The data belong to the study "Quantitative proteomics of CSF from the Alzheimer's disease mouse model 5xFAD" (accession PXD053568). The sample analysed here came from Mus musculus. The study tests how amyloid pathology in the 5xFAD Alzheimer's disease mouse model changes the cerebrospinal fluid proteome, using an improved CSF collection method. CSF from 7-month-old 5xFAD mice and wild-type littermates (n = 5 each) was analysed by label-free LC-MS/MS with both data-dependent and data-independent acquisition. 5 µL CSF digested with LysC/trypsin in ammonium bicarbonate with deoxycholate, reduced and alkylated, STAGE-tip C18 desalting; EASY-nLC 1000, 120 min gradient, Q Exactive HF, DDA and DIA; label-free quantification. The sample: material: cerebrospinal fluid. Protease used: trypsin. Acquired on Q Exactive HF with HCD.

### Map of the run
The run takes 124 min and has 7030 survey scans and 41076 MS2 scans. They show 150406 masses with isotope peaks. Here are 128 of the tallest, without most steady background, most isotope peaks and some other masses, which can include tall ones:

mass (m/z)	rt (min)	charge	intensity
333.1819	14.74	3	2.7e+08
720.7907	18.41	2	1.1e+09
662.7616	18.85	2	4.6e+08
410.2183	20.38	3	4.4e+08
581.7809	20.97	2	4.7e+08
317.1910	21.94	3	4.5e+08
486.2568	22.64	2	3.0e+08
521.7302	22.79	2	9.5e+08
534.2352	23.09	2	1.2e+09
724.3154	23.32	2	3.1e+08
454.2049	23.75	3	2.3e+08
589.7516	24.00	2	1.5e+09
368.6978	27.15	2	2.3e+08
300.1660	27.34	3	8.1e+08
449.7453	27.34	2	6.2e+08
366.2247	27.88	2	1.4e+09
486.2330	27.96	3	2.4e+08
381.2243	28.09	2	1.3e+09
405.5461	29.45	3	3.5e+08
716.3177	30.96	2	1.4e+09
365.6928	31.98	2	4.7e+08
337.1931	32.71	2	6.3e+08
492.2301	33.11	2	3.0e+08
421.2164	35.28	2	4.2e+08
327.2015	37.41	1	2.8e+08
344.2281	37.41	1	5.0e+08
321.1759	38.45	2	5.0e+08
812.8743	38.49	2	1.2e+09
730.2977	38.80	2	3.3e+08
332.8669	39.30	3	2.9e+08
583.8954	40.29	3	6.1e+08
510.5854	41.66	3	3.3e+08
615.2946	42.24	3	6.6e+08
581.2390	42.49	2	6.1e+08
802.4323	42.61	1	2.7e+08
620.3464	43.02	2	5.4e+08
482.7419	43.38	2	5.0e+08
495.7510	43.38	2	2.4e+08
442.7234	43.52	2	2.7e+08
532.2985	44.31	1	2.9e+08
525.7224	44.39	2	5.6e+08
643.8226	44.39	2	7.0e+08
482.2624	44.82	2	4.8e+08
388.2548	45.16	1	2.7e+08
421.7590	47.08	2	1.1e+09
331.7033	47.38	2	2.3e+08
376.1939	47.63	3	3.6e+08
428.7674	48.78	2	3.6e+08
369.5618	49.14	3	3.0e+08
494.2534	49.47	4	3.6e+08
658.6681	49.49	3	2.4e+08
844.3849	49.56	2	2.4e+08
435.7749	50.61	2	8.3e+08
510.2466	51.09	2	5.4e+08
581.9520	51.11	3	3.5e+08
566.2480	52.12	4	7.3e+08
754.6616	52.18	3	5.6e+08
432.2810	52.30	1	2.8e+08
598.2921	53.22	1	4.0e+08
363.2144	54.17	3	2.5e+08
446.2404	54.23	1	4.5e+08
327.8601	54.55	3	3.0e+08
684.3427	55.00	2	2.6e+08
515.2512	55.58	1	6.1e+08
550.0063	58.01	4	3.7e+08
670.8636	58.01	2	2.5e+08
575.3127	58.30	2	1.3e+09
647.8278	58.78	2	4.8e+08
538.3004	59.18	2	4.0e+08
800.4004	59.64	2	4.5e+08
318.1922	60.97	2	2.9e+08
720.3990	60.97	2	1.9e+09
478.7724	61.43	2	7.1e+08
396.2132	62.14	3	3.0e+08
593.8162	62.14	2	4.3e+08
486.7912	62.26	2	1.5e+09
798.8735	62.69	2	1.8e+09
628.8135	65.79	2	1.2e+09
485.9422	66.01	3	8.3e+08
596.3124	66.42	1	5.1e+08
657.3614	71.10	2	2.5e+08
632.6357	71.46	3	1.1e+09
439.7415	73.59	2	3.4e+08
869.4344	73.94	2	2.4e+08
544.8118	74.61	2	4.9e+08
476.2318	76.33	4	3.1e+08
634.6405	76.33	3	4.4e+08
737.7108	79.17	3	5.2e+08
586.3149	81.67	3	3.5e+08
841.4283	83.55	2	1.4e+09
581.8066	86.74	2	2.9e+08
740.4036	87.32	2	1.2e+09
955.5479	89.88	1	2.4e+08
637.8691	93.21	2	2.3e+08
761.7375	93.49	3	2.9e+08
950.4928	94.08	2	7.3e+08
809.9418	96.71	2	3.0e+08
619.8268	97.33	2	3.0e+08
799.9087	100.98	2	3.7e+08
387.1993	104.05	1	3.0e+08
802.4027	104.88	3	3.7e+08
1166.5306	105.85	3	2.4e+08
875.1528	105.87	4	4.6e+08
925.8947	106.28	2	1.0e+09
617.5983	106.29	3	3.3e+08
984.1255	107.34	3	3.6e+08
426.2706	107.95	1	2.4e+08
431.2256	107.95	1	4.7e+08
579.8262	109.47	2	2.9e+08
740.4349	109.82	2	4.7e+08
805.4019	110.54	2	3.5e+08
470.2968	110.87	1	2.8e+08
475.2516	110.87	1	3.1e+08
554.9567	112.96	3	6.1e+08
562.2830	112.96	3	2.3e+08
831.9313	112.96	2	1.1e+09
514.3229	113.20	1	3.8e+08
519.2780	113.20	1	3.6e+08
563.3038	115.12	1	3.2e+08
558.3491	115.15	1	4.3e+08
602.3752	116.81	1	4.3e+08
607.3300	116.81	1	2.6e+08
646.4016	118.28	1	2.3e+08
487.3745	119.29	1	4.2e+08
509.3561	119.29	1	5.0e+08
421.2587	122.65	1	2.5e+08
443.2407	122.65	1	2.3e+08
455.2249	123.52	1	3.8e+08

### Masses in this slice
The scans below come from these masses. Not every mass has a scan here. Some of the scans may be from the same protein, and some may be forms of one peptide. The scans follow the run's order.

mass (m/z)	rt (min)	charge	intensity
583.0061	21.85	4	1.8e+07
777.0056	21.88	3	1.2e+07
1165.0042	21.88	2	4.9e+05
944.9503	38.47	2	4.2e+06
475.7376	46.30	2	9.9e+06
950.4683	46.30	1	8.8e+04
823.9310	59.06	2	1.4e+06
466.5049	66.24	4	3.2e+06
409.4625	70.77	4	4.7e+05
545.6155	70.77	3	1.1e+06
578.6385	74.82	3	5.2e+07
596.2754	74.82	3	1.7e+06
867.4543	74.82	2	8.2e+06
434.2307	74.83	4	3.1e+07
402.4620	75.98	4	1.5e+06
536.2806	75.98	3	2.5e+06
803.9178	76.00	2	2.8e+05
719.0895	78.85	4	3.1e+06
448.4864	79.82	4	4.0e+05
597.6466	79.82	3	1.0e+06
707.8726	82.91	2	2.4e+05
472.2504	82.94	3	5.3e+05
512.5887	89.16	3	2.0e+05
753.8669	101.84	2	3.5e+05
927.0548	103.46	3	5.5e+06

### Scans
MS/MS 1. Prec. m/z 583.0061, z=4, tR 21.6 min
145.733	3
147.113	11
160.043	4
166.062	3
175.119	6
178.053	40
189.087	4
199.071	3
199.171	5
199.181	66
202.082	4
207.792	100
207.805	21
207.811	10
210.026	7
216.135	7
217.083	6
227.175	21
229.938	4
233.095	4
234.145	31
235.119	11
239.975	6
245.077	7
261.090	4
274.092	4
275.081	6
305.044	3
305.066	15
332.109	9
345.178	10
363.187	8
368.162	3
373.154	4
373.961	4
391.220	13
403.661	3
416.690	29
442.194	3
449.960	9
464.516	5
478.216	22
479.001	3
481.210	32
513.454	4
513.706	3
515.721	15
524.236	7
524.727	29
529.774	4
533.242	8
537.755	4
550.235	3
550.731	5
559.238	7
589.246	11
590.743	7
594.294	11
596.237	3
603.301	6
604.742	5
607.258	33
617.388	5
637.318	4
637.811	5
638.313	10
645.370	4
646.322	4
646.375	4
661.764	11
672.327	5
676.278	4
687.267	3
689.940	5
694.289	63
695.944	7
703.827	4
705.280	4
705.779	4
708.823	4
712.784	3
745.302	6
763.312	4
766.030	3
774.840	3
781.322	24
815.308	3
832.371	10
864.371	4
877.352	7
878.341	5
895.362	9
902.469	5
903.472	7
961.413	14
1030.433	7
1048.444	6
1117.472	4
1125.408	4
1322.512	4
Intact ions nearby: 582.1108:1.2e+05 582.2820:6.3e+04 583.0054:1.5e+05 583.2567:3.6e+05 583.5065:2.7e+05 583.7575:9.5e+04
Peptide candidates: {"ILPHRPDNDESC(cam)NSSEDESK": 0.99}
Source protein: Autotaxin (Enpp2, Q9R1E6)
Identified fragments: 199.181: a2, 694.289: y6, 607.258: y5, 234.145: y2, 781.322: y7, 478.216: y4, 227.175: b2, 391.220: internal PHR, 594.294: b10²⁺, 147.113: y1, 589.246: y5-H2O, 345.178: y3-H2O, 895.362: y8, 332.109: internal DES, 363.187: y3, 216.135: y2-H2O, 877.352: y8-H2O, 1048.444: b18²⁺, 603.301: internal PHRPD, 617.388: b5, 637.811: b11²⁺, 878.341: y8-NH3, 676.278: y6-H2O, 529.774: b9²⁺, 763.312: y7-H2O, 1125.408: y10-NH3, 708.823: b12-H2O²⁺, 774.840: b13²⁺

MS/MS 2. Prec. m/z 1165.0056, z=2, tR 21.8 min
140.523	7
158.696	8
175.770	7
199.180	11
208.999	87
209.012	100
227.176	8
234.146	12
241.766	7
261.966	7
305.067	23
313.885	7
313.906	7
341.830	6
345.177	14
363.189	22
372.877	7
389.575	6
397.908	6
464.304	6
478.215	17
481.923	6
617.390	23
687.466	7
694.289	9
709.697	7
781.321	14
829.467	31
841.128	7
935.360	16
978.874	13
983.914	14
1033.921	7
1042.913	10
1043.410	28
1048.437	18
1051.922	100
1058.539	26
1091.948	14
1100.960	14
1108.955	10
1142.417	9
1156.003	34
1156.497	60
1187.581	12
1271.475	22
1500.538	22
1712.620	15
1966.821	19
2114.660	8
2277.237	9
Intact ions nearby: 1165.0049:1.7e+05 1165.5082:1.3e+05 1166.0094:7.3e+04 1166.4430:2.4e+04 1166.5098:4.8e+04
The same neutral mass as scan 1, in a different charge state and at about the same time. Shared peaks include that scan's b2, b5, b18²⁺, y2, y3, y4, y6 and y7.
Peptide candidates: {"ILPHRPDNDESC(cam)NSSEDESK": 0.99}
Source protein: Autotaxin (Enpp2, Q9R1E6)
Identified fragments: 1051.922: y18²⁺, 1156.497: precursor-NH3²⁺, 1156.003: precursor-H2O²⁺, 829.467: b7, 1043.410: y18-NH3²⁺, 1058.539: b9, 617.390: b5, 1500.538: y13, 363.189: y3, 1271.475: y11, 1966.821: b17, 1048.437: b18²⁺, 478.215: y4, 1712.620: y15, 1091.948: b19²⁺, 781.321: y7, 983.914: b17²⁺, 345.177: y3-H2O, 234.146: y2, 1187.581: b10, 199.180: a2, 1042.913: y18-H2O²⁺, 694.289: y6, 1142.417: y10, 227.176: b2

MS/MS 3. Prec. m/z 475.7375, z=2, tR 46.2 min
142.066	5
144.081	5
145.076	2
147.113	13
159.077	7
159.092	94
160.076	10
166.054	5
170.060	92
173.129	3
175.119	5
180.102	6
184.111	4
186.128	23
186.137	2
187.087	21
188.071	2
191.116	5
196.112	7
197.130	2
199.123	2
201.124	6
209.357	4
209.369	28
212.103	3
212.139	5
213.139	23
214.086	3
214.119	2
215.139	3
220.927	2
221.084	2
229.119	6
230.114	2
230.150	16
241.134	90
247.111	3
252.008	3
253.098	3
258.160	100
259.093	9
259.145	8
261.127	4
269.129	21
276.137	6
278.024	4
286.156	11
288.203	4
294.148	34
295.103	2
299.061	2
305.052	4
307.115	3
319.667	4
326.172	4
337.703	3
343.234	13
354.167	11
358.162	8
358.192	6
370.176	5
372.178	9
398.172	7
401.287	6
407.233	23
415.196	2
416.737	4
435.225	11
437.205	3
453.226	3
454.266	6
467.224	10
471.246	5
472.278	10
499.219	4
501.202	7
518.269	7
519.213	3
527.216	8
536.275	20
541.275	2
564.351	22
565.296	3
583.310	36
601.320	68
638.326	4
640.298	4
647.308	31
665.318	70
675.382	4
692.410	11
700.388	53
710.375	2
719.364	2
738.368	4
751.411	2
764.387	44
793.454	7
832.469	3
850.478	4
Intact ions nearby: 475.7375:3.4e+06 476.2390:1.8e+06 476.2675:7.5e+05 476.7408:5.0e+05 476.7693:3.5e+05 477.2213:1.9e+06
Peptide candidates: {"WVEELM(ox)K": 0.99}
Source protein: Autotaxin (Enpp2, Q9R1E6)
Identified fragments: 258.160: a2, 159.092: imm. W, 665.318: y5, 601.320: y5-CH4SO, 700.388: y6-CH4SO, 764.387: y6, 294.148: y2, 647.308: y5-H2O, 407.233: y3, 536.275: y4, 230.150: y2-CH4SO, 147.113: y1, 343.234: y3-CH4SO, 354.167: internal EEL-H2O, 286.156: b2, 467.224: precursor-NH3²⁺, 472.278: y4-CH4SO, 372.178: internal EEL, 358.162: internal VEE, 518.269: y4-H2O, 276.137: y2-H2O, 471.246: internal VEEL, 519.213: internal EELM(ox), 415.196: b3

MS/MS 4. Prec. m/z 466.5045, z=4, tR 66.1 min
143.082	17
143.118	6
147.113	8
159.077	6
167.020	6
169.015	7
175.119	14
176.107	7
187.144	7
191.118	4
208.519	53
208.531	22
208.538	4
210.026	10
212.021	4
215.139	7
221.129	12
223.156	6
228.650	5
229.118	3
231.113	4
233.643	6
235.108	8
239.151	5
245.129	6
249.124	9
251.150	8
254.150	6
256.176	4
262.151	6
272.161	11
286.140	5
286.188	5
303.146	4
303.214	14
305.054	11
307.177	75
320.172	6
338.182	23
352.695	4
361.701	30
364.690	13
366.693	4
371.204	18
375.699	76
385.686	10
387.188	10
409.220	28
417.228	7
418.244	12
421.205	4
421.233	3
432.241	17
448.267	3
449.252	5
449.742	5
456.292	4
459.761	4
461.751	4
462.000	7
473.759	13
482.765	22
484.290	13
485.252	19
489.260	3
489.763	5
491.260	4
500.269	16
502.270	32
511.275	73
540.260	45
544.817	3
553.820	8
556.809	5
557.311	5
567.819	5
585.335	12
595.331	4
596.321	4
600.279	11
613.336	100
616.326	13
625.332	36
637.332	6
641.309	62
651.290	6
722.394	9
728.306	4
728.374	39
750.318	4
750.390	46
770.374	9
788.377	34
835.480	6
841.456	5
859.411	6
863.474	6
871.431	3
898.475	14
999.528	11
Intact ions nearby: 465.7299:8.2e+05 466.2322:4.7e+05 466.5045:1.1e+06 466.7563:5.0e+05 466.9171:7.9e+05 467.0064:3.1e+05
Peptide candidates: {"VRDIEHLTGLDFYRK isolated at M+1": 0.99}
Source protein: Autotaxin (Enpp2, Q9R1E6)
Identified fragments: 613.336: b5, 375.699: b6²⁺, 307.177: y4²⁺, 511.275: b9²⁺, 750.390: b6, 728.374: y5, 625.332: b11²⁺, 502.270: b9-H2O²⁺, 409.220: internal HLTG, 482.765: b8²⁺, 371.204: b3, 432.241: b7²⁺, 500.269: y8²⁺, 898.475: y7, 303.214: y2, 364.690: y5²⁺, 616.326: b11-H2O²⁺, 473.759: b8-H2O²⁺, 484.290: b4, 585.335: a5, 999.528: y8, 272.161: internal LTG, 387.188: internal TGLD, 722.394: a6, 147.113: y1, 251.150: internal HL, 462.000: precursor-NH3⁴⁺, 417.228: b11³⁺, 215.139: internal LT, 187.144: internal LT-CO, 320.172: internal YR, 254.150: internal LTG-H2O, 863.474: b7, 835.480: a7, 223.156: internal HL-CO, 233.643: y3²⁺, 159.077: internal TG, 557.311: y9²⁺ 13C, 556.809: y9²⁺, 567.819: b10²⁺, 449.742: y7²⁺, 286.188: y2-NH3, 841.456: y6, 239.151: b2-NH3, 286.140: internal GLD, 449.252: y3-NH3, 491.260: y8-H2O²⁺, 596.321: y4-NH3, 456.292: a4, 461.751: precursor-H2O⁴⁺, 256.176: b2, 366.693: b6-H2O²⁺, 229.118: internal DI, 448.267: y3-H2O, 421.233: y6²⁺

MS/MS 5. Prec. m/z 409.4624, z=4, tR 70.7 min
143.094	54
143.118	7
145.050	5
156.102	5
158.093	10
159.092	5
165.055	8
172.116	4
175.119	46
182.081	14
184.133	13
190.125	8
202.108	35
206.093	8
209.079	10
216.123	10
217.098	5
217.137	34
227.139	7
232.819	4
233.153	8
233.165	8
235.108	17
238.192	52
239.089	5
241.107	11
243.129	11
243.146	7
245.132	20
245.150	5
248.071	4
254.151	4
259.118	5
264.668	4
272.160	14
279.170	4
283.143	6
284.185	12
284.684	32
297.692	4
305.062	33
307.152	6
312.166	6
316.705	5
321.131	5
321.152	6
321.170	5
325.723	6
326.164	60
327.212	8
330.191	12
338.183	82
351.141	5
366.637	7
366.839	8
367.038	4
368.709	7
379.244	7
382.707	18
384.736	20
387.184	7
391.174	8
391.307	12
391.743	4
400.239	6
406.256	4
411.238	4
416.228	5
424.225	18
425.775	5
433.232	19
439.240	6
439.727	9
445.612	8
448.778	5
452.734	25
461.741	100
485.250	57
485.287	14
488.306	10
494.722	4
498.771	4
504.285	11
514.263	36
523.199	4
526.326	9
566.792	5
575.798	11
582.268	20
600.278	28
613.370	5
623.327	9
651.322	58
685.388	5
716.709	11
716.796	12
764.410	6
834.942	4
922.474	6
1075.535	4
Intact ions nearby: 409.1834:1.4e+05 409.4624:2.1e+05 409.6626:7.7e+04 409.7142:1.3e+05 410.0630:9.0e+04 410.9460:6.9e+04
Peptide candidates: {"RDIEHLTGLDFYR": 0.99}
Source protein: Autotaxin (Enpp2, Q9R1E6)
Identified fragments: 461.741: b8²⁺, 338.183: y2, 326.164: b5²⁺, 651.322: b5, 485.250: y3, 175.119: y1, 514.263: b4, 600.278: y4, 452.734: b8-H2O²⁺, 582.268: y4-H2O, 433.232: b7²⁺, 382.707: b6²⁺, 424.225: b7-H2O²⁺, 272.160: internal LTG, 243.129: y3²⁺, 575.798: b10²⁺, 158.093: y1-NH3, 623.327: a5, 922.474: b8, 764.410: b6, 321.152: y2-NH3, 566.792: b10-H2O²⁺, 254.151: internal LTG-H2O

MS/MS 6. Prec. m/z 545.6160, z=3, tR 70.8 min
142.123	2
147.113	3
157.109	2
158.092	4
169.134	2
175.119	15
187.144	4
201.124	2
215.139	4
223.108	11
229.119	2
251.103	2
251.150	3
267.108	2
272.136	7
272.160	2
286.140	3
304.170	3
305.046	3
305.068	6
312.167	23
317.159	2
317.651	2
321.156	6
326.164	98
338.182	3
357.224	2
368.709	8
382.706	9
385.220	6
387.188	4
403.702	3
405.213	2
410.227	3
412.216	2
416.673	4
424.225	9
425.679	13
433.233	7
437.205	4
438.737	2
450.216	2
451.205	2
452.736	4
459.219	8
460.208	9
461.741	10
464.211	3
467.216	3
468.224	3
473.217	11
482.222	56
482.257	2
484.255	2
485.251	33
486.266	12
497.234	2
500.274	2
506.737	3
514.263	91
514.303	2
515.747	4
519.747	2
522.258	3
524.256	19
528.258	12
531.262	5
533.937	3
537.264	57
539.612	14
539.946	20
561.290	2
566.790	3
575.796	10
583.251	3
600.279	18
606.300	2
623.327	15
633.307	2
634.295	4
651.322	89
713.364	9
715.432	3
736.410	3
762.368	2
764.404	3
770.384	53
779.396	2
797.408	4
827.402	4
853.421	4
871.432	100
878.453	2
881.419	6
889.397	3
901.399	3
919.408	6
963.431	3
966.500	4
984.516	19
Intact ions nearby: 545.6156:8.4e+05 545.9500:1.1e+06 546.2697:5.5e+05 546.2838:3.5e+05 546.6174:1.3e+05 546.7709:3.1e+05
Same neutral mass as scan 5, in a different charge state and at about the same time. Shared peaks include that scan's b6²⁺, b7²⁺, b8²⁺, b10²⁺, y1, y2, y3 and y4.
Peptide candidates: {"RDIEHLTGLDFYR": 0.99}
Source protein: Autotaxin (Enpp2, Q9R1E6)
Identified fragments: 871.432: y7, 326.164: b5²⁺, 514.263: b4, 651.322: b5, 770.384: y6, 485.251: y3, 539.946: precursor-H2O³⁺ 13C, 984.516: y8, 600.279: y4, 175.119: y1, 623.327: a5, 539.612: precursor-H2O³⁺, 486.266: a4, 461.741: b8²⁺, 575.796: b10²⁺, 713.364: y5, 424.225: b7-H2O²⁺, 382.706: b6²⁺, 433.233: b7²⁺, 272.136: b2, 385.220: b3, 321.156: y2-NH3, 215.139: internal LT, 853.421: y7-H2O, 158.092: y1-NH3, 452.736: b8-H2O²⁺, 966.500: y8-H2O, 187.144: internal LT-CO, 634.295: b5-NH3, 387.188: internal TGLD, 468.224: y3-NH3, 764.404: b6, 286.140: internal GLD, 566.790: b10-H2O²⁺, 251.150: internal HL, 583.251: y4-NH3, 736.410: a6, 338.182: y2, 157.109: y1-H2O, 272.160: internal LTG, 633.307: b5-H2O, 561.290: y9²⁺, 497.234: b4-NH3, 317.159: b5-H2O²⁺, 201.124: internal DI-CO, 267.108: internal EH, 357.224: a3, 317.651: b5-NH3²⁺, 229.119: internal DI

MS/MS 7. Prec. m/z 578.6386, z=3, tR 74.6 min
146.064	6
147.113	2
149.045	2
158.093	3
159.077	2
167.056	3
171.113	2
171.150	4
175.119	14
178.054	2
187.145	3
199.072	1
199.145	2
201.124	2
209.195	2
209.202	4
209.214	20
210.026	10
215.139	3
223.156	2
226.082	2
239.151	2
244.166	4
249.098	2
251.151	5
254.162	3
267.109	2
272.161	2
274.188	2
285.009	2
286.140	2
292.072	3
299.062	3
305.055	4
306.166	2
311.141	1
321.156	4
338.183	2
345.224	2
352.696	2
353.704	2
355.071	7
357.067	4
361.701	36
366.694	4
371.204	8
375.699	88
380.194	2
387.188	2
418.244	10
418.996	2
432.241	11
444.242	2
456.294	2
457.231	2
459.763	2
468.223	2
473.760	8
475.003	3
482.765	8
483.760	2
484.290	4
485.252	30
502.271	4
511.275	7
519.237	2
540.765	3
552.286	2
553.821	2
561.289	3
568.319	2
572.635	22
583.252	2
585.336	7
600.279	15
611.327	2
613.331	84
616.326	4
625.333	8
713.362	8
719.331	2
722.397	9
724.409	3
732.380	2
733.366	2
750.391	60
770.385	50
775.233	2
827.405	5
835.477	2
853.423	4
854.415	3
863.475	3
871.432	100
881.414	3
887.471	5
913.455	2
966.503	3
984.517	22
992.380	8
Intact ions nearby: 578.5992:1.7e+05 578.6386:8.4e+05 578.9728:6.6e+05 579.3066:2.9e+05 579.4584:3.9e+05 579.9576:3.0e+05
Relative to scan 6, the neutral mass is about 99.07 Da heavier. Shared peaks include that scan's y2, y3, y4, y5, y6, y7, y8 and y9²⁺. Shifted by that mass, divided by the ion's charge: that scan's b2 to 371.204 (b3 here), b3 to 484.290 (b4 here), b4 to 613.331 (b5 here), b5 to 750.391 (b6 here), b5²⁺ to 375.699 (b6²⁺ here).
Peptide candidates: {"VRDIEHLTGLDFYR": 0.99}
Source protein: Autotaxin (Enpp2, Q9R1E6)
Identified fragments: 871.432: y7, 375.699: b6²⁺, 613.331: b5, 750.391: b6, 770.385: y6, 485.252: y3, 572.635: precursor-H2O³⁺, 984.517: y8, 600.279: y4, 175.119: y1, 432.241: b7²⁺, 722.397: a6, 482.765: b8²⁺, 473.760: b8-H2O²⁺, 625.333: b11²⁺, 371.204: b3, 713.362: y5, 511.275: b9²⁺, 585.336: a5, 251.151: internal HL, 484.290: b4, 616.326: b11-H2O²⁺, 502.271: b9-H2O²⁺, 853.423: y7-H2O, 366.694: b6-H2O²⁺, 321.156: y2-NH3, 966.503: y8-H2O, 561.289: y9²⁺, 863.475: b7, 215.139: internal LT, 187.145: internal LT-CO, 158.093: y1-NH3, 239.151: b2-NH3, 338.183: y2, 223.156: internal HL-CO, 387.188: internal TGLD, 456.294: a4, 380.194: internal IEH, 267.109: internal EH, 272.161: internal LTG, 468.223: y3-NH3, 733.366: b6-NH3, 159.077: internal TG, 171.113: internal GL, 483.760: y8-H2O²⁺, 583.252: y4-NH3, 552.286: y9-H2O²⁺, 286.140: internal GLD, 835.477: a7, 732.380: b6-H2O, 249.098: internal EH-H2O, 311.141: internal FY

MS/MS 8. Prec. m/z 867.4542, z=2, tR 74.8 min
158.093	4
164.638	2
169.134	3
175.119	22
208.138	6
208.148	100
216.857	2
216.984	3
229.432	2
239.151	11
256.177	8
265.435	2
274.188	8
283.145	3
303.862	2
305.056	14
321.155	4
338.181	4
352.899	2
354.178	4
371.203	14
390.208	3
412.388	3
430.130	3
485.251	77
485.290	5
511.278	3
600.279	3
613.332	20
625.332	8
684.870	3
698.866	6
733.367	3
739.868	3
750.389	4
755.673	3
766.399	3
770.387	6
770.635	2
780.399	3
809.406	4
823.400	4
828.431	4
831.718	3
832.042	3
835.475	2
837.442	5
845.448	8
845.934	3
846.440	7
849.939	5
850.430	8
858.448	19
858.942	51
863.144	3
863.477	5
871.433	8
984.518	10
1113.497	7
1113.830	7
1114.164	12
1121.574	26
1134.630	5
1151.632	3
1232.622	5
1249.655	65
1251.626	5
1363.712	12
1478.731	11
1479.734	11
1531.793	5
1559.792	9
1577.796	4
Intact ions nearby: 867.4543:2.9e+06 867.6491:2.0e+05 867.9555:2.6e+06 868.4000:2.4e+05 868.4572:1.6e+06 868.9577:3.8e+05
Same neutral mass as scan 7, at another charge and at about the same time. The peaks in common include scan 7's b11²⁺, y1, y2, y3, y4, y6, y7 and y8.
Peptide candidates: {"VRDIEHLTGLDFYR": 0.99}
Source protein: Autotaxin (Enpp2, Q9R1E6)
Identified fragments: 485.251: y3, 1249.655: b11, 858.942: precursor-NH3²⁺, 1121.574: y9, 175.119: y1, 613.332: b5, 858.448: precursor-H2O²⁺, 371.203: b3, 1363.712: y11, 239.151: b2-NH3, 1479.734: y12 13C, 1478.731: y12, 984.518: y8, 1559.792: b13, 871.433: y7, 256.177: b2, 625.332: b11²⁺, 770.387: y6, 698.866: b12²⁺, 1232.622: b11-NH3, 863.477: b7, 1134.630: b10, 1531.793: a13, 158.093: y1-NH3, 321.155: y2-NH3, 354.178: b3-NH3, 750.389: b6, 809.406: y13-NH3²⁺, 338.181: y2, 600.279: y4, 739.868: y12²⁺, 733.367: b6-NH3, 780.399: b13²⁺, 511.278: b9²⁺, 835.475: a7

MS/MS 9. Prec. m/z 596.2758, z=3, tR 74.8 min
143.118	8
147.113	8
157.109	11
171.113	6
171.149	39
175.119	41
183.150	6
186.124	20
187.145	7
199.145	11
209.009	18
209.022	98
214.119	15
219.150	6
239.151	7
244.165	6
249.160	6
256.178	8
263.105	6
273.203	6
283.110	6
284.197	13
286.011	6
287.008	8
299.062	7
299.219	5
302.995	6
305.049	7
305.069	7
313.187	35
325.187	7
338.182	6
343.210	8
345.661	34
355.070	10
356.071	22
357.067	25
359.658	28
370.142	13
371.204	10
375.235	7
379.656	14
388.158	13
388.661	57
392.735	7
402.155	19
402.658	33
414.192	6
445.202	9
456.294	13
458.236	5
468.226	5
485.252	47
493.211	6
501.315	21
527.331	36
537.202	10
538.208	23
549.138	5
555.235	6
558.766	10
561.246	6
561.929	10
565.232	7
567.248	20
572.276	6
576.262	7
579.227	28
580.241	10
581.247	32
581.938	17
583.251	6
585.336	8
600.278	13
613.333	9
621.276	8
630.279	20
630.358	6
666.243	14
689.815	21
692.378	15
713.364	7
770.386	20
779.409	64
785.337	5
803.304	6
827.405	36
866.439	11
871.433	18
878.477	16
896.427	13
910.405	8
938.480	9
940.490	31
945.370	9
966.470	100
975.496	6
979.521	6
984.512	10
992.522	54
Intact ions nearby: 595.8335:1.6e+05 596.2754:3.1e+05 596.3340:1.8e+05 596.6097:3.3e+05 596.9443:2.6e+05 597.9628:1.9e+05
Peptide candidates: {"VRDIEHLTGLDFYR with an iron(III) ion in place of three protons (+52.911 Da); the site is not settled": 0.40}
Source protein: Autotaxin (Enpp2, Q9R1E6), if the peptide is right
Identified fragments: 485.252: y3, 175.119: y1, 770.386: y6, 402.155: b6²⁺, 871.433: y7, 666.243: b5, 600.278: y4, 157.109: y1-H2O, 537.202: b4, 984.512: y8, 256.178: b2, 713.364: y5, 239.151: b2-NH3, 583.251: y4-NH3, 803.304: b6, 338.182: y2, 468.226: y3-NH3

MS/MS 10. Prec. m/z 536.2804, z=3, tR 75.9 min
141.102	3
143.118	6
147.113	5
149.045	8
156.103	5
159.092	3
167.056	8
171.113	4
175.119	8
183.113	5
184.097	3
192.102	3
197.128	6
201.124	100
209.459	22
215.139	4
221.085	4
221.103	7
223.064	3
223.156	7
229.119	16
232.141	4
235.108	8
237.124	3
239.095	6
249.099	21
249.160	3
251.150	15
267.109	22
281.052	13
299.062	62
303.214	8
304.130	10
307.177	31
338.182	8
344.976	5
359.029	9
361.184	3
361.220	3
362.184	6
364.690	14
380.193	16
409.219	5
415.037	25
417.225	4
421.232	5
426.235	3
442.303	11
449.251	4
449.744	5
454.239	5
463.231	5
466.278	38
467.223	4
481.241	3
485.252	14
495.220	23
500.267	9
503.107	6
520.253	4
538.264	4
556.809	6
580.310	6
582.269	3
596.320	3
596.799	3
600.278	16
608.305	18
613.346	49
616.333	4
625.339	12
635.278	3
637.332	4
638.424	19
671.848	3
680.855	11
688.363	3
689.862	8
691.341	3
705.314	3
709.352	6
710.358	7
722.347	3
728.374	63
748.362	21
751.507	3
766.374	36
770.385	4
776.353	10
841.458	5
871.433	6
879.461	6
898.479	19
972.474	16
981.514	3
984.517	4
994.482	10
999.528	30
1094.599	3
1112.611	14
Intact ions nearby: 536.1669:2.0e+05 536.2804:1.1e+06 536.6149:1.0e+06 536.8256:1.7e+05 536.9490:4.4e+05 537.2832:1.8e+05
Peptide candidates: {"DIEHLTGLDFYRK": 0.99}
Source protein: Autotaxin (Enpp2, Q9R1E6)
Identified fragments: 201.124: a2, 728.374: y5, 613.346: y4, 466.278: y3, 766.374: b7, 307.177: y4²⁺, 999.528: y8, 495.220: b4, 267.109: internal EH, 748.362: b7-H2O, 249.099: internal EH-H2O, 898.479: y7, 608.305: b5, 380.193: internal IEH, 229.119: b2, 251.150: internal HL, 364.690: y5²⁺, 1112.611: y9, 625.339: y10²⁺, 680.855: y11-H2O²⁺, 994.482: b9, 500.267: y8²⁺, 689.862: y11²⁺, 303.214: y2, 710.358: y5-H2O, 223.156: internal HL-CO, 709.352: b6, 143.118: internal GL-CO, 580.310: a5, 362.184: internal IEH-H2O, 197.128: internal LT-H2O, 556.809: y9²⁺, 879.461: b8, 841.458: y6, 147.113: y1, 421.232: y6²⁺, 449.744: y7²⁺, 409.219: internal HLTG, 417.225: y10³⁺, 215.139: internal LT, 467.223: a4, 616.333: y10-H2O²⁺, 171.113: internal GL, 449.251: y3-NH3, 596.320: y4-NH3, 981.514: y8-H2O, 1094.599: y9-H2O, 722.347: b12-NH3²⁺, 481.241: internal EHLT, 582.269: internal DFYR, 691.341: b6-H2O

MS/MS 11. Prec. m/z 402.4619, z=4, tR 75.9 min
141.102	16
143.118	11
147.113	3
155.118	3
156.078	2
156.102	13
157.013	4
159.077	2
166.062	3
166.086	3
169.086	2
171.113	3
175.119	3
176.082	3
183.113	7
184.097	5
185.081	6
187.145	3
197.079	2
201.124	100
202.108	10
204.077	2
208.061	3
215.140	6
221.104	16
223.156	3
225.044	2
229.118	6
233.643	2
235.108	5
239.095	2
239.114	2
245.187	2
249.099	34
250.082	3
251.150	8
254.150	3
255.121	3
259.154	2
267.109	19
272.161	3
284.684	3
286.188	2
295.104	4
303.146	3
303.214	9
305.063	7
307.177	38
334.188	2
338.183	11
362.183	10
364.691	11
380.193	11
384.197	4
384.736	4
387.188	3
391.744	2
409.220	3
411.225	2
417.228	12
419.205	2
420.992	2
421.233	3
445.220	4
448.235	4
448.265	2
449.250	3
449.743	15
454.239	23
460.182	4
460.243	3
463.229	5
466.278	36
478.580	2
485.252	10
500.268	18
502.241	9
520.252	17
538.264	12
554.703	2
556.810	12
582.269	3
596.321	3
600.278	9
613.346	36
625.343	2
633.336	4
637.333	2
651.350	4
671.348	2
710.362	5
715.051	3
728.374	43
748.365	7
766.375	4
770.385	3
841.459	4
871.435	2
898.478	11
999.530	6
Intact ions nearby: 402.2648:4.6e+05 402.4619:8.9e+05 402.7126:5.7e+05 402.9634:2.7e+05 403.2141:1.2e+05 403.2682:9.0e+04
Same neutral mass as scan 10, at another charge and at about the same time. Shared peaks include that scan's y6²⁺, y7, y7²⁺, y8, y8²⁺, y9²⁺, y10²⁺ and y10³⁺.
Peptide candidates: {"DIEHLTGLDFYRK": 0.99}
Source protein: Autotaxin (Enpp2, Q9R1E6)
Identified fragments: 201.124: a2, 728.374: y5, 307.177: y4²⁺, 466.278: y3, 613.346: y4, 249.099: internal EH-H2O, 267.109: internal EH, 500.268: y8²⁺, 449.743: y7²⁺, 417.228: y10³⁺, 556.810: y9²⁺, 143.118: internal GL-CO, 898.478: y7, 380.193: internal IEH, 364.691: y5²⁺, 362.183: internal IEH-H2O, 303.214: y2, 251.150: internal HL, 748.365: b7-H2O, 215.140: internal LT, 999.530: y8, 229.118: b2, 710.362: y5-H2O, 766.375: b7, 841.459: y6, 409.220: internal HLTG, 187.145: internal LT-CO, 421.233: y6²⁺, 272.161: internal LTG, 223.156: internal HL-CO, 449.250: y3-NH3, 254.150: internal LTG-H2O, 460.243: y11³⁺, 582.269: internal DFYR, 171.113: internal GL, 147.113: y1, 387.188: internal TGLD, 596.321: y4-NH3, 159.077: internal TG, 239.114: internal EH-CO, 625.343: y10²⁺, 286.188: y2-NH3, 233.643: y3²⁺, 448.265: y3-H2O

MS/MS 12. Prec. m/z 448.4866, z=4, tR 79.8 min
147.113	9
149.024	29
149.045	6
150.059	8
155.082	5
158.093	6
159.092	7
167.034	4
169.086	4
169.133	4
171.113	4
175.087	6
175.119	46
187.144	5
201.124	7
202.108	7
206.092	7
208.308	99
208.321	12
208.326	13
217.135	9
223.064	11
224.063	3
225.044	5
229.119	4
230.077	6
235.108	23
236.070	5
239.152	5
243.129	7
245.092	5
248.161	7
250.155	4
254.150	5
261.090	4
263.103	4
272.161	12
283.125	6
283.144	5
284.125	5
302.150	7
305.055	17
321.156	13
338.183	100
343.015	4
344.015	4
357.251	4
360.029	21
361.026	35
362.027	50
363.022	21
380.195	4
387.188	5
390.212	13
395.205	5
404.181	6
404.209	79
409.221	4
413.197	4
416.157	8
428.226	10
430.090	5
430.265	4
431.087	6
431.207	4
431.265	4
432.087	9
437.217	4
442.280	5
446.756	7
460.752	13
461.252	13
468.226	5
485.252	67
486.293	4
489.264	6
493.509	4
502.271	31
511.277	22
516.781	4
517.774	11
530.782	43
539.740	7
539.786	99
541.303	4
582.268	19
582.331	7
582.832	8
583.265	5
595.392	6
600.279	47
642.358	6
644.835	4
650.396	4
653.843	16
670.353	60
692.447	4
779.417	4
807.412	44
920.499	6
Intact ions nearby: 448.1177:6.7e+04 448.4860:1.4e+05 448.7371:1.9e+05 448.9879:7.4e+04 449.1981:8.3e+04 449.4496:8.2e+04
Against scan 7, this peptide measures about 57.02 Da heavier. The peaks in common include that scan's y1, y2, y3 and y4. Moved by the same mass, divided by the ion's charge: that scan's b3 to 428.226, b5 to 670.353, b6 to 807.412, b6²⁺ to 404.209, b7 to 920.499.
Peptide candidates: {"(cam)-VRDIEHLTGLDFYR": 0.60, "VRD(cam)IEHLTGLDFYR": 0.10}
Source protein: Autotaxin (Enpp2, Q9R1E6), if the peptide is right
Identified fragments (top candidate): 338.183: y2, 539.786: b9²⁺, 404.209: b6²⁺, 485.252: y3, 670.353: b5, 600.279: y4, 175.119: y1, 807.412: b6, 530.782: b9-H2O²⁺, 502.271: b8-H2O²⁺, 235.108: internal DF-CO, 511.277: b8²⁺, 582.268: y4-H2O, 653.843: b11²⁺, 461.252: b7²⁺ 13C, 321.156: y2-NH3, 460.752: b7²⁺, 272.161: internal LTG, 428.226: b3, 243.129: y3²⁺, 201.124: internal DI-CO, 642.358: a5, 158.093: y1-NH3, 920.499: b7, 387.188: internal TGLD, 254.150: internal LTG-H2O, 395.205: b6-H2O²⁺, 468.226: y3-NH3, 263.103: internal DF, 171.113: internal GL, 779.417: a6, 409.221: internal HLTG, 229.119: internal DI, 380.195: internal IEH, 644.835: b11-H2O²⁺

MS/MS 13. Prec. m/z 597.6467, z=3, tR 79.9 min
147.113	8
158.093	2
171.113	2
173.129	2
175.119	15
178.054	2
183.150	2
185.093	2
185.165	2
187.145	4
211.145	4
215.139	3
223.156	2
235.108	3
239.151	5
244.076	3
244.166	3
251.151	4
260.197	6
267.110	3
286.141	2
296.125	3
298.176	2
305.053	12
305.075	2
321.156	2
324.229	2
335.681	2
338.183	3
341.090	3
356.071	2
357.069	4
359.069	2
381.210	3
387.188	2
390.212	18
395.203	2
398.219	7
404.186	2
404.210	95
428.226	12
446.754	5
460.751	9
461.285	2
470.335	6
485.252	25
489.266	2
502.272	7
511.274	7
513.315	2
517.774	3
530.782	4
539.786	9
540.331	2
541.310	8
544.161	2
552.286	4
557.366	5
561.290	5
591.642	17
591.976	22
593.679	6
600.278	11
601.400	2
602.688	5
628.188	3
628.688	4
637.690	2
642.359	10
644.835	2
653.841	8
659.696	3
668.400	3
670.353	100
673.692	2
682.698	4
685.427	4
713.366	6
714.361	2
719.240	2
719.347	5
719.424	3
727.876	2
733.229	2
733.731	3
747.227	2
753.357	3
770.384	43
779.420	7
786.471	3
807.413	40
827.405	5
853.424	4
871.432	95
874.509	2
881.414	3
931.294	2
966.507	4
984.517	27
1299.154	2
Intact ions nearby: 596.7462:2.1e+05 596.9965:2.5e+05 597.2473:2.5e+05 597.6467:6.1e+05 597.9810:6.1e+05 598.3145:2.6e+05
Peptide candidates: {"(cam)-VRDIEHLTGLDFYR": 0.50, "VRD(cam)IEHLTGLDFYR": 0.25}
Source protein: Autotaxin (Enpp2, Q9R1E6), if the peptide is right
Identified fragments (top candidate): 670.353: b5, 871.432: y7, 404.210: b6²⁺, 770.384: y6, 807.413: b6, 984.517: y8, 485.252: y3, 591.976: precursor-H2O³⁺ 13C, 591.642: precursor-H2O³⁺, 175.119: y1, 428.226: b3, 600.278: y4, 642.359: a5, 539.786: b9²⁺, 460.751: b7²⁺, 541.310: b4, 653.841: b11²⁺, 502.272: b8-H2O²⁺, 779.420: a6, 511.274: b8²⁺, 713.366: y5, 561.290: y9²⁺, 251.151: internal HL, 187.145: internal LT-CO, 853.424: y7-H2O, 966.507: y8-H2O, 530.782: b9-H2O²⁺, 552.286: y9-H2O²⁺, 215.139: internal LT, 338.183: y2, 267.110: internal EH, 753.357: y6-NH3, 223.156: internal HL-CO, 321.156: y2-NH3, 513.315: a4, 644.835: b11-H2O²⁺, 387.188: internal TGLD, 395.203: b6-H2O²⁺, 158.093: y1-NH3, 335.681: b5²⁺, 286.141: internal GLD, 171.113: internal GL

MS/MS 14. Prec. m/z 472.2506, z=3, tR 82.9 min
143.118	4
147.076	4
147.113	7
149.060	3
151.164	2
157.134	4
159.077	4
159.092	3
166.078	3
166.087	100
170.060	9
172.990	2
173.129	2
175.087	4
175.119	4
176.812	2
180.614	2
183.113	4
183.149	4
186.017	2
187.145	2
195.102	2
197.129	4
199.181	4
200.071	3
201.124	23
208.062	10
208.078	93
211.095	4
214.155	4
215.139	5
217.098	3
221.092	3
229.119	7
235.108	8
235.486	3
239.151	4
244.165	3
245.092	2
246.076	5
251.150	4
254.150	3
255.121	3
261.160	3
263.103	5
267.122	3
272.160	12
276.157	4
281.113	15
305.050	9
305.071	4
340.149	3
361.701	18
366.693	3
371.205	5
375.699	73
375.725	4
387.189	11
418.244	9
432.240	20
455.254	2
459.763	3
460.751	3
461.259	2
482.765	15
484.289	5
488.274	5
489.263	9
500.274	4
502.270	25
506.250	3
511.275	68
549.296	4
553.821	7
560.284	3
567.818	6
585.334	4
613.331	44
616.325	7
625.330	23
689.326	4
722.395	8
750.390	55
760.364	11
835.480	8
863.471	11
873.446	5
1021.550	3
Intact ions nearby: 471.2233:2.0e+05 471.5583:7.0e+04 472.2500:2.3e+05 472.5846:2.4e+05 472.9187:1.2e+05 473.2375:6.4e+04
Against scan 8, the neutral mass is about 319.16 Da lighter. The peaks in common include scan 8's b3, b5, b6, b7, b9²⁺ and b11²⁺. Shifted by that mass: scan 8's y3 to 166.087 (y1 here), y4 to 281.113 (y2 here).
Peptide candidates: {"VRDIEHLTGLDF": 0.99}
Source protein: Autotaxin (Enpp2, Q9R1E6)
Identified fragments: 166.087: y1, 375.699: b6²⁺, 511.275: b9²⁺, 750.390: b6, 613.331: b5, 502.270: b9-H2O²⁺, 201.124: internal DI-CO, 625.330: b11²⁺, 432.240: b7²⁺, 482.765: b8²⁺, 281.113: y2, 272.160: internal LTG, 863.471: b7, 387.189: internal TGLD, 722.395: a6, 835.480: a7, 229.119: internal DI, 616.325: b11-H2O²⁺, 567.818: b10²⁺, 215.139: internal LT, 263.103: y2-H2O, 371.205: b3, 484.289: b4, 197.129: internal LT-H2O, 251.150: internal HL, 239.151: b2-NH3, 159.077: internal TG, 585.334: a5, 366.693: b6-H2O²⁺, 254.150: internal LTG-H2O, 1021.550: b9, 187.145: internal LT-CO

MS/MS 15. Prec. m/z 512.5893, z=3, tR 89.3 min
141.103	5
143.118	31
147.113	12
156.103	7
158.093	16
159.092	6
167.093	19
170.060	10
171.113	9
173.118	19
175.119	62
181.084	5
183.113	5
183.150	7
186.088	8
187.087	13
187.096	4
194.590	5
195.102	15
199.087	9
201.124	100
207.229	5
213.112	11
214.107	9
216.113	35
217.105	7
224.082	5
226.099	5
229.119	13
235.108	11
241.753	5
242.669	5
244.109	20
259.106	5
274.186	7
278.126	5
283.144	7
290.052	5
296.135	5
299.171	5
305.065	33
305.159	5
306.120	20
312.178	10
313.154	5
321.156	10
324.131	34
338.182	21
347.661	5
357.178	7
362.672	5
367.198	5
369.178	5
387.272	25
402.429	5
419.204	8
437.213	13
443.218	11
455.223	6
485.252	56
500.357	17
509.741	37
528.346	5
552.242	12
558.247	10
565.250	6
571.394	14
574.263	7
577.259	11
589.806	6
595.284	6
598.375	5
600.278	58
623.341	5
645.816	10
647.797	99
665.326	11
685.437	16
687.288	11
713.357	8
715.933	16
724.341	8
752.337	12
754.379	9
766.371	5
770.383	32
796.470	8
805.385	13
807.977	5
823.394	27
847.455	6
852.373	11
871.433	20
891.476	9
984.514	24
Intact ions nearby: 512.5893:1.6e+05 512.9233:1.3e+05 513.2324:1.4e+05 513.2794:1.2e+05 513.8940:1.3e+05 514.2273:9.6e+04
Compared with scan 11, the neutral mass is about 71.07 Da lighter. Recurring here: that scan's b2. Shifted by that mass, divided by the ion's charge: scan 11's y6 to 770.383, y10²⁺ to 589.806 (y9²⁺ here).
Peptide candidates: {"DIEH(cam)LTGLDFYR": 0.65, "(cam)-DIEHLTGLDFYR": 0.05}
Source protein: Autotaxin (Enpp2, Q9R1E6), if the peptide is right
Identified fragments (top candidate): 201.124: a2, 175.119: y1, 600.278: y4, 485.252: y3, 770.383: y6, 823.394: b7, 984.514: y8, 338.182: y2, 871.433: y7, 158.093: y1-NH3, 805.385: b7-H2O, 229.119: b2, 437.213: internal IEH(cam), 552.242: b4, 665.326: b5, 321.156: y2-NH3, 645.816: y10-NH3²⁺, 419.204: internal IEH(cam)-H2O, 713.357: y5, 589.806: y9²⁺, 766.371: b6

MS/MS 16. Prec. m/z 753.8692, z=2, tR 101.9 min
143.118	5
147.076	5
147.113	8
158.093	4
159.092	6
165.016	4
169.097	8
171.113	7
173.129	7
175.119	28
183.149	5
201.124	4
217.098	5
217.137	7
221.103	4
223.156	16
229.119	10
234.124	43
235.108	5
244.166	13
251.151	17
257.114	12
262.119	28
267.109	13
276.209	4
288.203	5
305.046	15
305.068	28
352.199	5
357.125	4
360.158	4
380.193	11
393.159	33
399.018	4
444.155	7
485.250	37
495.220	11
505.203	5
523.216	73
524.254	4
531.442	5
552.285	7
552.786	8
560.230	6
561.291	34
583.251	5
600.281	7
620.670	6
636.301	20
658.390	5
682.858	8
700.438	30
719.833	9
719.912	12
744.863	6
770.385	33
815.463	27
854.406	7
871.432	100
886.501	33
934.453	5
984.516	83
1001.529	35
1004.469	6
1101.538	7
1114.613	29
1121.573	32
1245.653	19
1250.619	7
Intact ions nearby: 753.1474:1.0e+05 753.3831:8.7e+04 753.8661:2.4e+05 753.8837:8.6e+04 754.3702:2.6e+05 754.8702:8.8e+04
Against scan 5, the neutral mass is about 128.10 Da lighter. Shared peaks include that scan's y1, y3 and y4. Shifted by that mass: scan 5's b5 to 523.216 (b4 here), b6 to 636.301 (b5 here).
Peptide candidates: {"(fo)-DIEHLTGLDFYR": 0.85}
Source protein: Autotaxin (Enpp2, Q9R1E6)
Identified fragments: 871.432: y7, 984.516: y8, 523.216: b4, 485.250: y3, 561.291: y9²⁺, 770.385: y6, 1121.573: y9, 175.119: y1, 636.301: b5, 251.151: internal HL, 223.156: internal HL-CO, 267.109: internal EH, 257.114: b2, 495.220: a4, 380.193: internal IEH, 229.119: a2, 552.786: y9-H2O²⁺ 13C, 552.285: y9-H2O²⁺, 854.406: y7-NH3, 600.281: y4, 171.113: internal GL, 1250.619: y10, 744.863: precursor-H2O²⁺, 1004.469: b9-H2O, 505.203: b4-H2O, 352.199: internal HLT, 143.118: internal GL-CO, 583.251: y4-NH3, 158.093: y1-NH3

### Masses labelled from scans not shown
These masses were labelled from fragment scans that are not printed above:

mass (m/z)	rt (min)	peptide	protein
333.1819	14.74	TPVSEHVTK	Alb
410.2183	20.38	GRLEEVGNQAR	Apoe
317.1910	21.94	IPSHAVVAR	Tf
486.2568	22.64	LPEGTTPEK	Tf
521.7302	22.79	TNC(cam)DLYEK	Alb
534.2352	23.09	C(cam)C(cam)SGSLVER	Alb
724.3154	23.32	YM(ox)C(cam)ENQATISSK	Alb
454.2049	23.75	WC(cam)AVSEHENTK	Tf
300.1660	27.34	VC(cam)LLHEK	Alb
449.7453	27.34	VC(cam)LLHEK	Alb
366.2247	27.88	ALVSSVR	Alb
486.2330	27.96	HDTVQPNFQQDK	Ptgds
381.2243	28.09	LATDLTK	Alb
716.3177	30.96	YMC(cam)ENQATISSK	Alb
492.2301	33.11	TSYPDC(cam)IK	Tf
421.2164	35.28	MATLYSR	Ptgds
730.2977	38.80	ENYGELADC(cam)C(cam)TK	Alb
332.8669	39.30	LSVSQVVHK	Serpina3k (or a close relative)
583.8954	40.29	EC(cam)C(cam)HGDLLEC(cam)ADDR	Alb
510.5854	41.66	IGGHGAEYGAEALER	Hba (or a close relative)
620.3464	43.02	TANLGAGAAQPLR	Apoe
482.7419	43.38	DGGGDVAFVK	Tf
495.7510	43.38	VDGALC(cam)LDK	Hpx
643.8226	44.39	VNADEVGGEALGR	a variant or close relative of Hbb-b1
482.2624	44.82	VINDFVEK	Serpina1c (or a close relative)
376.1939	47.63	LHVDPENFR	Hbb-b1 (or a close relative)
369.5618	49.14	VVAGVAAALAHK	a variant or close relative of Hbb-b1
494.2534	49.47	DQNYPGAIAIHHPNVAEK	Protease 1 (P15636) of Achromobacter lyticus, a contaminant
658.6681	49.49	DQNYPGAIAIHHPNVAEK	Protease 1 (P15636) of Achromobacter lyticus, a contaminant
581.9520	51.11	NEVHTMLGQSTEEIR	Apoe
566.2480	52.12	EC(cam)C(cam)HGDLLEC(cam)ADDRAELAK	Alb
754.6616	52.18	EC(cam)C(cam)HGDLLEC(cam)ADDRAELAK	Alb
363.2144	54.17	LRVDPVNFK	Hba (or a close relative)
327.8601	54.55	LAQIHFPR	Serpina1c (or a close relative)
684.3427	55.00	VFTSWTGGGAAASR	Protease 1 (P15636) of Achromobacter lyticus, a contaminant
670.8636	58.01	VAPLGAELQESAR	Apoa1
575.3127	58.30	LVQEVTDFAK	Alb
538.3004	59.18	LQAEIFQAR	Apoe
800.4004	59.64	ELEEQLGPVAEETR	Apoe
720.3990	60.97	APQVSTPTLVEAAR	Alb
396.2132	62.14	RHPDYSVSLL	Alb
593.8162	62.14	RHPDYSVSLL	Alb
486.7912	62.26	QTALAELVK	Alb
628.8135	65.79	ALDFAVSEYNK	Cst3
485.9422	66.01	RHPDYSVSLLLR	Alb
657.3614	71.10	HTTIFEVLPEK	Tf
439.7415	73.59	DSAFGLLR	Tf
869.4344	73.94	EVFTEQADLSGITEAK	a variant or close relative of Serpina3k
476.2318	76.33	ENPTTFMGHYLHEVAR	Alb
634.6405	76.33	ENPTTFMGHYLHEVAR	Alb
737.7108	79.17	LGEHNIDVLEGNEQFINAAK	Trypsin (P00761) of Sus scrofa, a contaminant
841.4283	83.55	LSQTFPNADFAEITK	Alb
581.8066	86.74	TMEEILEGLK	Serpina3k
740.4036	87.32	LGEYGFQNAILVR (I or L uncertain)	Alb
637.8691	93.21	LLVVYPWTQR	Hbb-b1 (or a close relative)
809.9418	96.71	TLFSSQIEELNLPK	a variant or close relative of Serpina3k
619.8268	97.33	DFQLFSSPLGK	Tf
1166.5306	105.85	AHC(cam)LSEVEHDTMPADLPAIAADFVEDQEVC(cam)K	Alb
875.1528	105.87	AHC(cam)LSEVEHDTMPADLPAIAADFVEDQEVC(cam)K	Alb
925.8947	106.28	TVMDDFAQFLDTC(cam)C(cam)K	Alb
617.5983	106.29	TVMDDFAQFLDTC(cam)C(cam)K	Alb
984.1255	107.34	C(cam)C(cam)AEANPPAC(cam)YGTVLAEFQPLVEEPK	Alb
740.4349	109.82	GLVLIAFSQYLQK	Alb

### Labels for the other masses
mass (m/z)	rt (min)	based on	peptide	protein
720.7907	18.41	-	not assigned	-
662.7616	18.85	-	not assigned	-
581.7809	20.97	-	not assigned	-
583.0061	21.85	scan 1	ILPHRPDNDESC(cam)NSSEDESK	Enpp2
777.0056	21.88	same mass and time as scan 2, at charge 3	ILPHRPDNDESC(cam)NSSEDESK	Enpp2
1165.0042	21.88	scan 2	ILPHRPDNDESC(cam)NSSEDESK	Enpp2
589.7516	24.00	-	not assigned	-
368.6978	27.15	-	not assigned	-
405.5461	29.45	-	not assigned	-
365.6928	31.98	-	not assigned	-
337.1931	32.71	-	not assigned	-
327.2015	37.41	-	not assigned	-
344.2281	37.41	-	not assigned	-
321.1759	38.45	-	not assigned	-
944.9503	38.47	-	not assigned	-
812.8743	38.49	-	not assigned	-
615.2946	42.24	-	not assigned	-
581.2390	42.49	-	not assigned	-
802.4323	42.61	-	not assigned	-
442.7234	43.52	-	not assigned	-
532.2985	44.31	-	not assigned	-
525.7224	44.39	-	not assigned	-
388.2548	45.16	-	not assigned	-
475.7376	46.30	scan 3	WVEELM(ox)K	Enpp2
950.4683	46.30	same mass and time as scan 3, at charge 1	WVEELM(ox)K	Enpp2
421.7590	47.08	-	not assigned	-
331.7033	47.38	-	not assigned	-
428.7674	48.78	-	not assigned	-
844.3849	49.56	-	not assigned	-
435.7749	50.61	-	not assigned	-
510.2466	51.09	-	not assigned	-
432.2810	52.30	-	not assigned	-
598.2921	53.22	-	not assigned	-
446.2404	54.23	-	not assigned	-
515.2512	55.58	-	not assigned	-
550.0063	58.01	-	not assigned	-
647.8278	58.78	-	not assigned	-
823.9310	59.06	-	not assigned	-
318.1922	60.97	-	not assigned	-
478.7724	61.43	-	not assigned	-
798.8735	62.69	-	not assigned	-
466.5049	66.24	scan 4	VRDIEHLTGLDFYRK isolated at M+1	Enpp2
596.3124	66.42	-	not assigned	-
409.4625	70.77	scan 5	RDIEHLTGLDFYR	Enpp2
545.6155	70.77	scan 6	RDIEHLTGLDFYR	Enpp2
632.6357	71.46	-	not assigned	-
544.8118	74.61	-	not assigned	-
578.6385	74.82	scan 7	VRDIEHLTGLDFYR	Enpp2
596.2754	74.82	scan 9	VRDIEHLTGLDFYR with an iron(III) ion in place of three protons (+52.911 Da) (unlocalised) (only a guess)	Enpp2, if the peptide is right
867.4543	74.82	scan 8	VRDIEHLTGLDFYR	Enpp2
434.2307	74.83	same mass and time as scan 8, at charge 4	VRDIEHLTGLDFYR	Enpp2
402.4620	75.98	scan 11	DIEHLTGLDFYRK	Enpp2
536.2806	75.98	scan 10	DIEHLTGLDFYRK	Enpp2
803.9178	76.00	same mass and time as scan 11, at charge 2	DIEHLTGLDFYRK	Enpp2
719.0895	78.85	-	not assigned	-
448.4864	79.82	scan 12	(cam)-VRDIEHLTGLDFYR (uncertain)	Enpp2, if the peptide is right
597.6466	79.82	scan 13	(cam)-VRDIEHLTGLDFYR (only a guess)	Enpp2, if the peptide is right
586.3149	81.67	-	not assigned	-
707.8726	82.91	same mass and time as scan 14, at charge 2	VRDIEHLTGLDF	Enpp2
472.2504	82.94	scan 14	VRDIEHLTGLDF	Enpp2
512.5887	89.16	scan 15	DIEH(cam)LTGLDFYR (uncertain)	Enpp2, if the peptide is right
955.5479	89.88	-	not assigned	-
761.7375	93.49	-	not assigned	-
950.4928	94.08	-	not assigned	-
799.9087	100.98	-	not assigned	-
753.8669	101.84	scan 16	(fo)-DIEHLTGLDFYR	Enpp2
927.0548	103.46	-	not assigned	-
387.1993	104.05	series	likely an ethoxylated polymer, in a series with steps of C2H4O	-
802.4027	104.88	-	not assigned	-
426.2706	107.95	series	likely an ethoxylated polymer, in a series with steps of C2H4O	-
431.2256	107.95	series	likely an ethoxylated polymer, in a series with steps of C2H4O	-
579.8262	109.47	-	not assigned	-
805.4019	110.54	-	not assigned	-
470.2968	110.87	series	likely an ethoxylated polymer, in a series with steps of C2H4O	-
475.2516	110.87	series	likely an ethoxylated polymer, in a series with steps of C2H4O	-
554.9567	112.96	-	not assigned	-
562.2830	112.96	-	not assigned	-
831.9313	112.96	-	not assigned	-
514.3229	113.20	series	likely an ethoxylated polymer, in a series with steps of C2H4O	-
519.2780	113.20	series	likely an ethoxylated polymer, in a series with steps of C2H4O	-
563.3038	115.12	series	likely an ethoxylated polymer, in a series with steps of C2H4O	-
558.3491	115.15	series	likely an ethoxylated polymer, in a series with steps of C2H4O	-
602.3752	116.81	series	likely an ethoxylated polymer, in a series with steps of C2H4O	-
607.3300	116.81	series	likely an ethoxylated polymer, in a series with steps of C2H4O	-
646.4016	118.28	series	likely an ethoxylated polymer, in a series with steps of C2H4O	-
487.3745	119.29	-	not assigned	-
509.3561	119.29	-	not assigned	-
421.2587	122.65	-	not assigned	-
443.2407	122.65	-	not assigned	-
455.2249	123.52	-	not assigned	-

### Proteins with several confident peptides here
- Scans 1, 2, 3, 4, 5, 6, 7, 8, 10, 11, 14 and 16: 8 peptides of Autotaxin (Enpp2, Q9R1E6). These scans cover residues 794-820 and 826-840 of its 862 residues. Scans 9, 12, 13 and 15 may belong here too.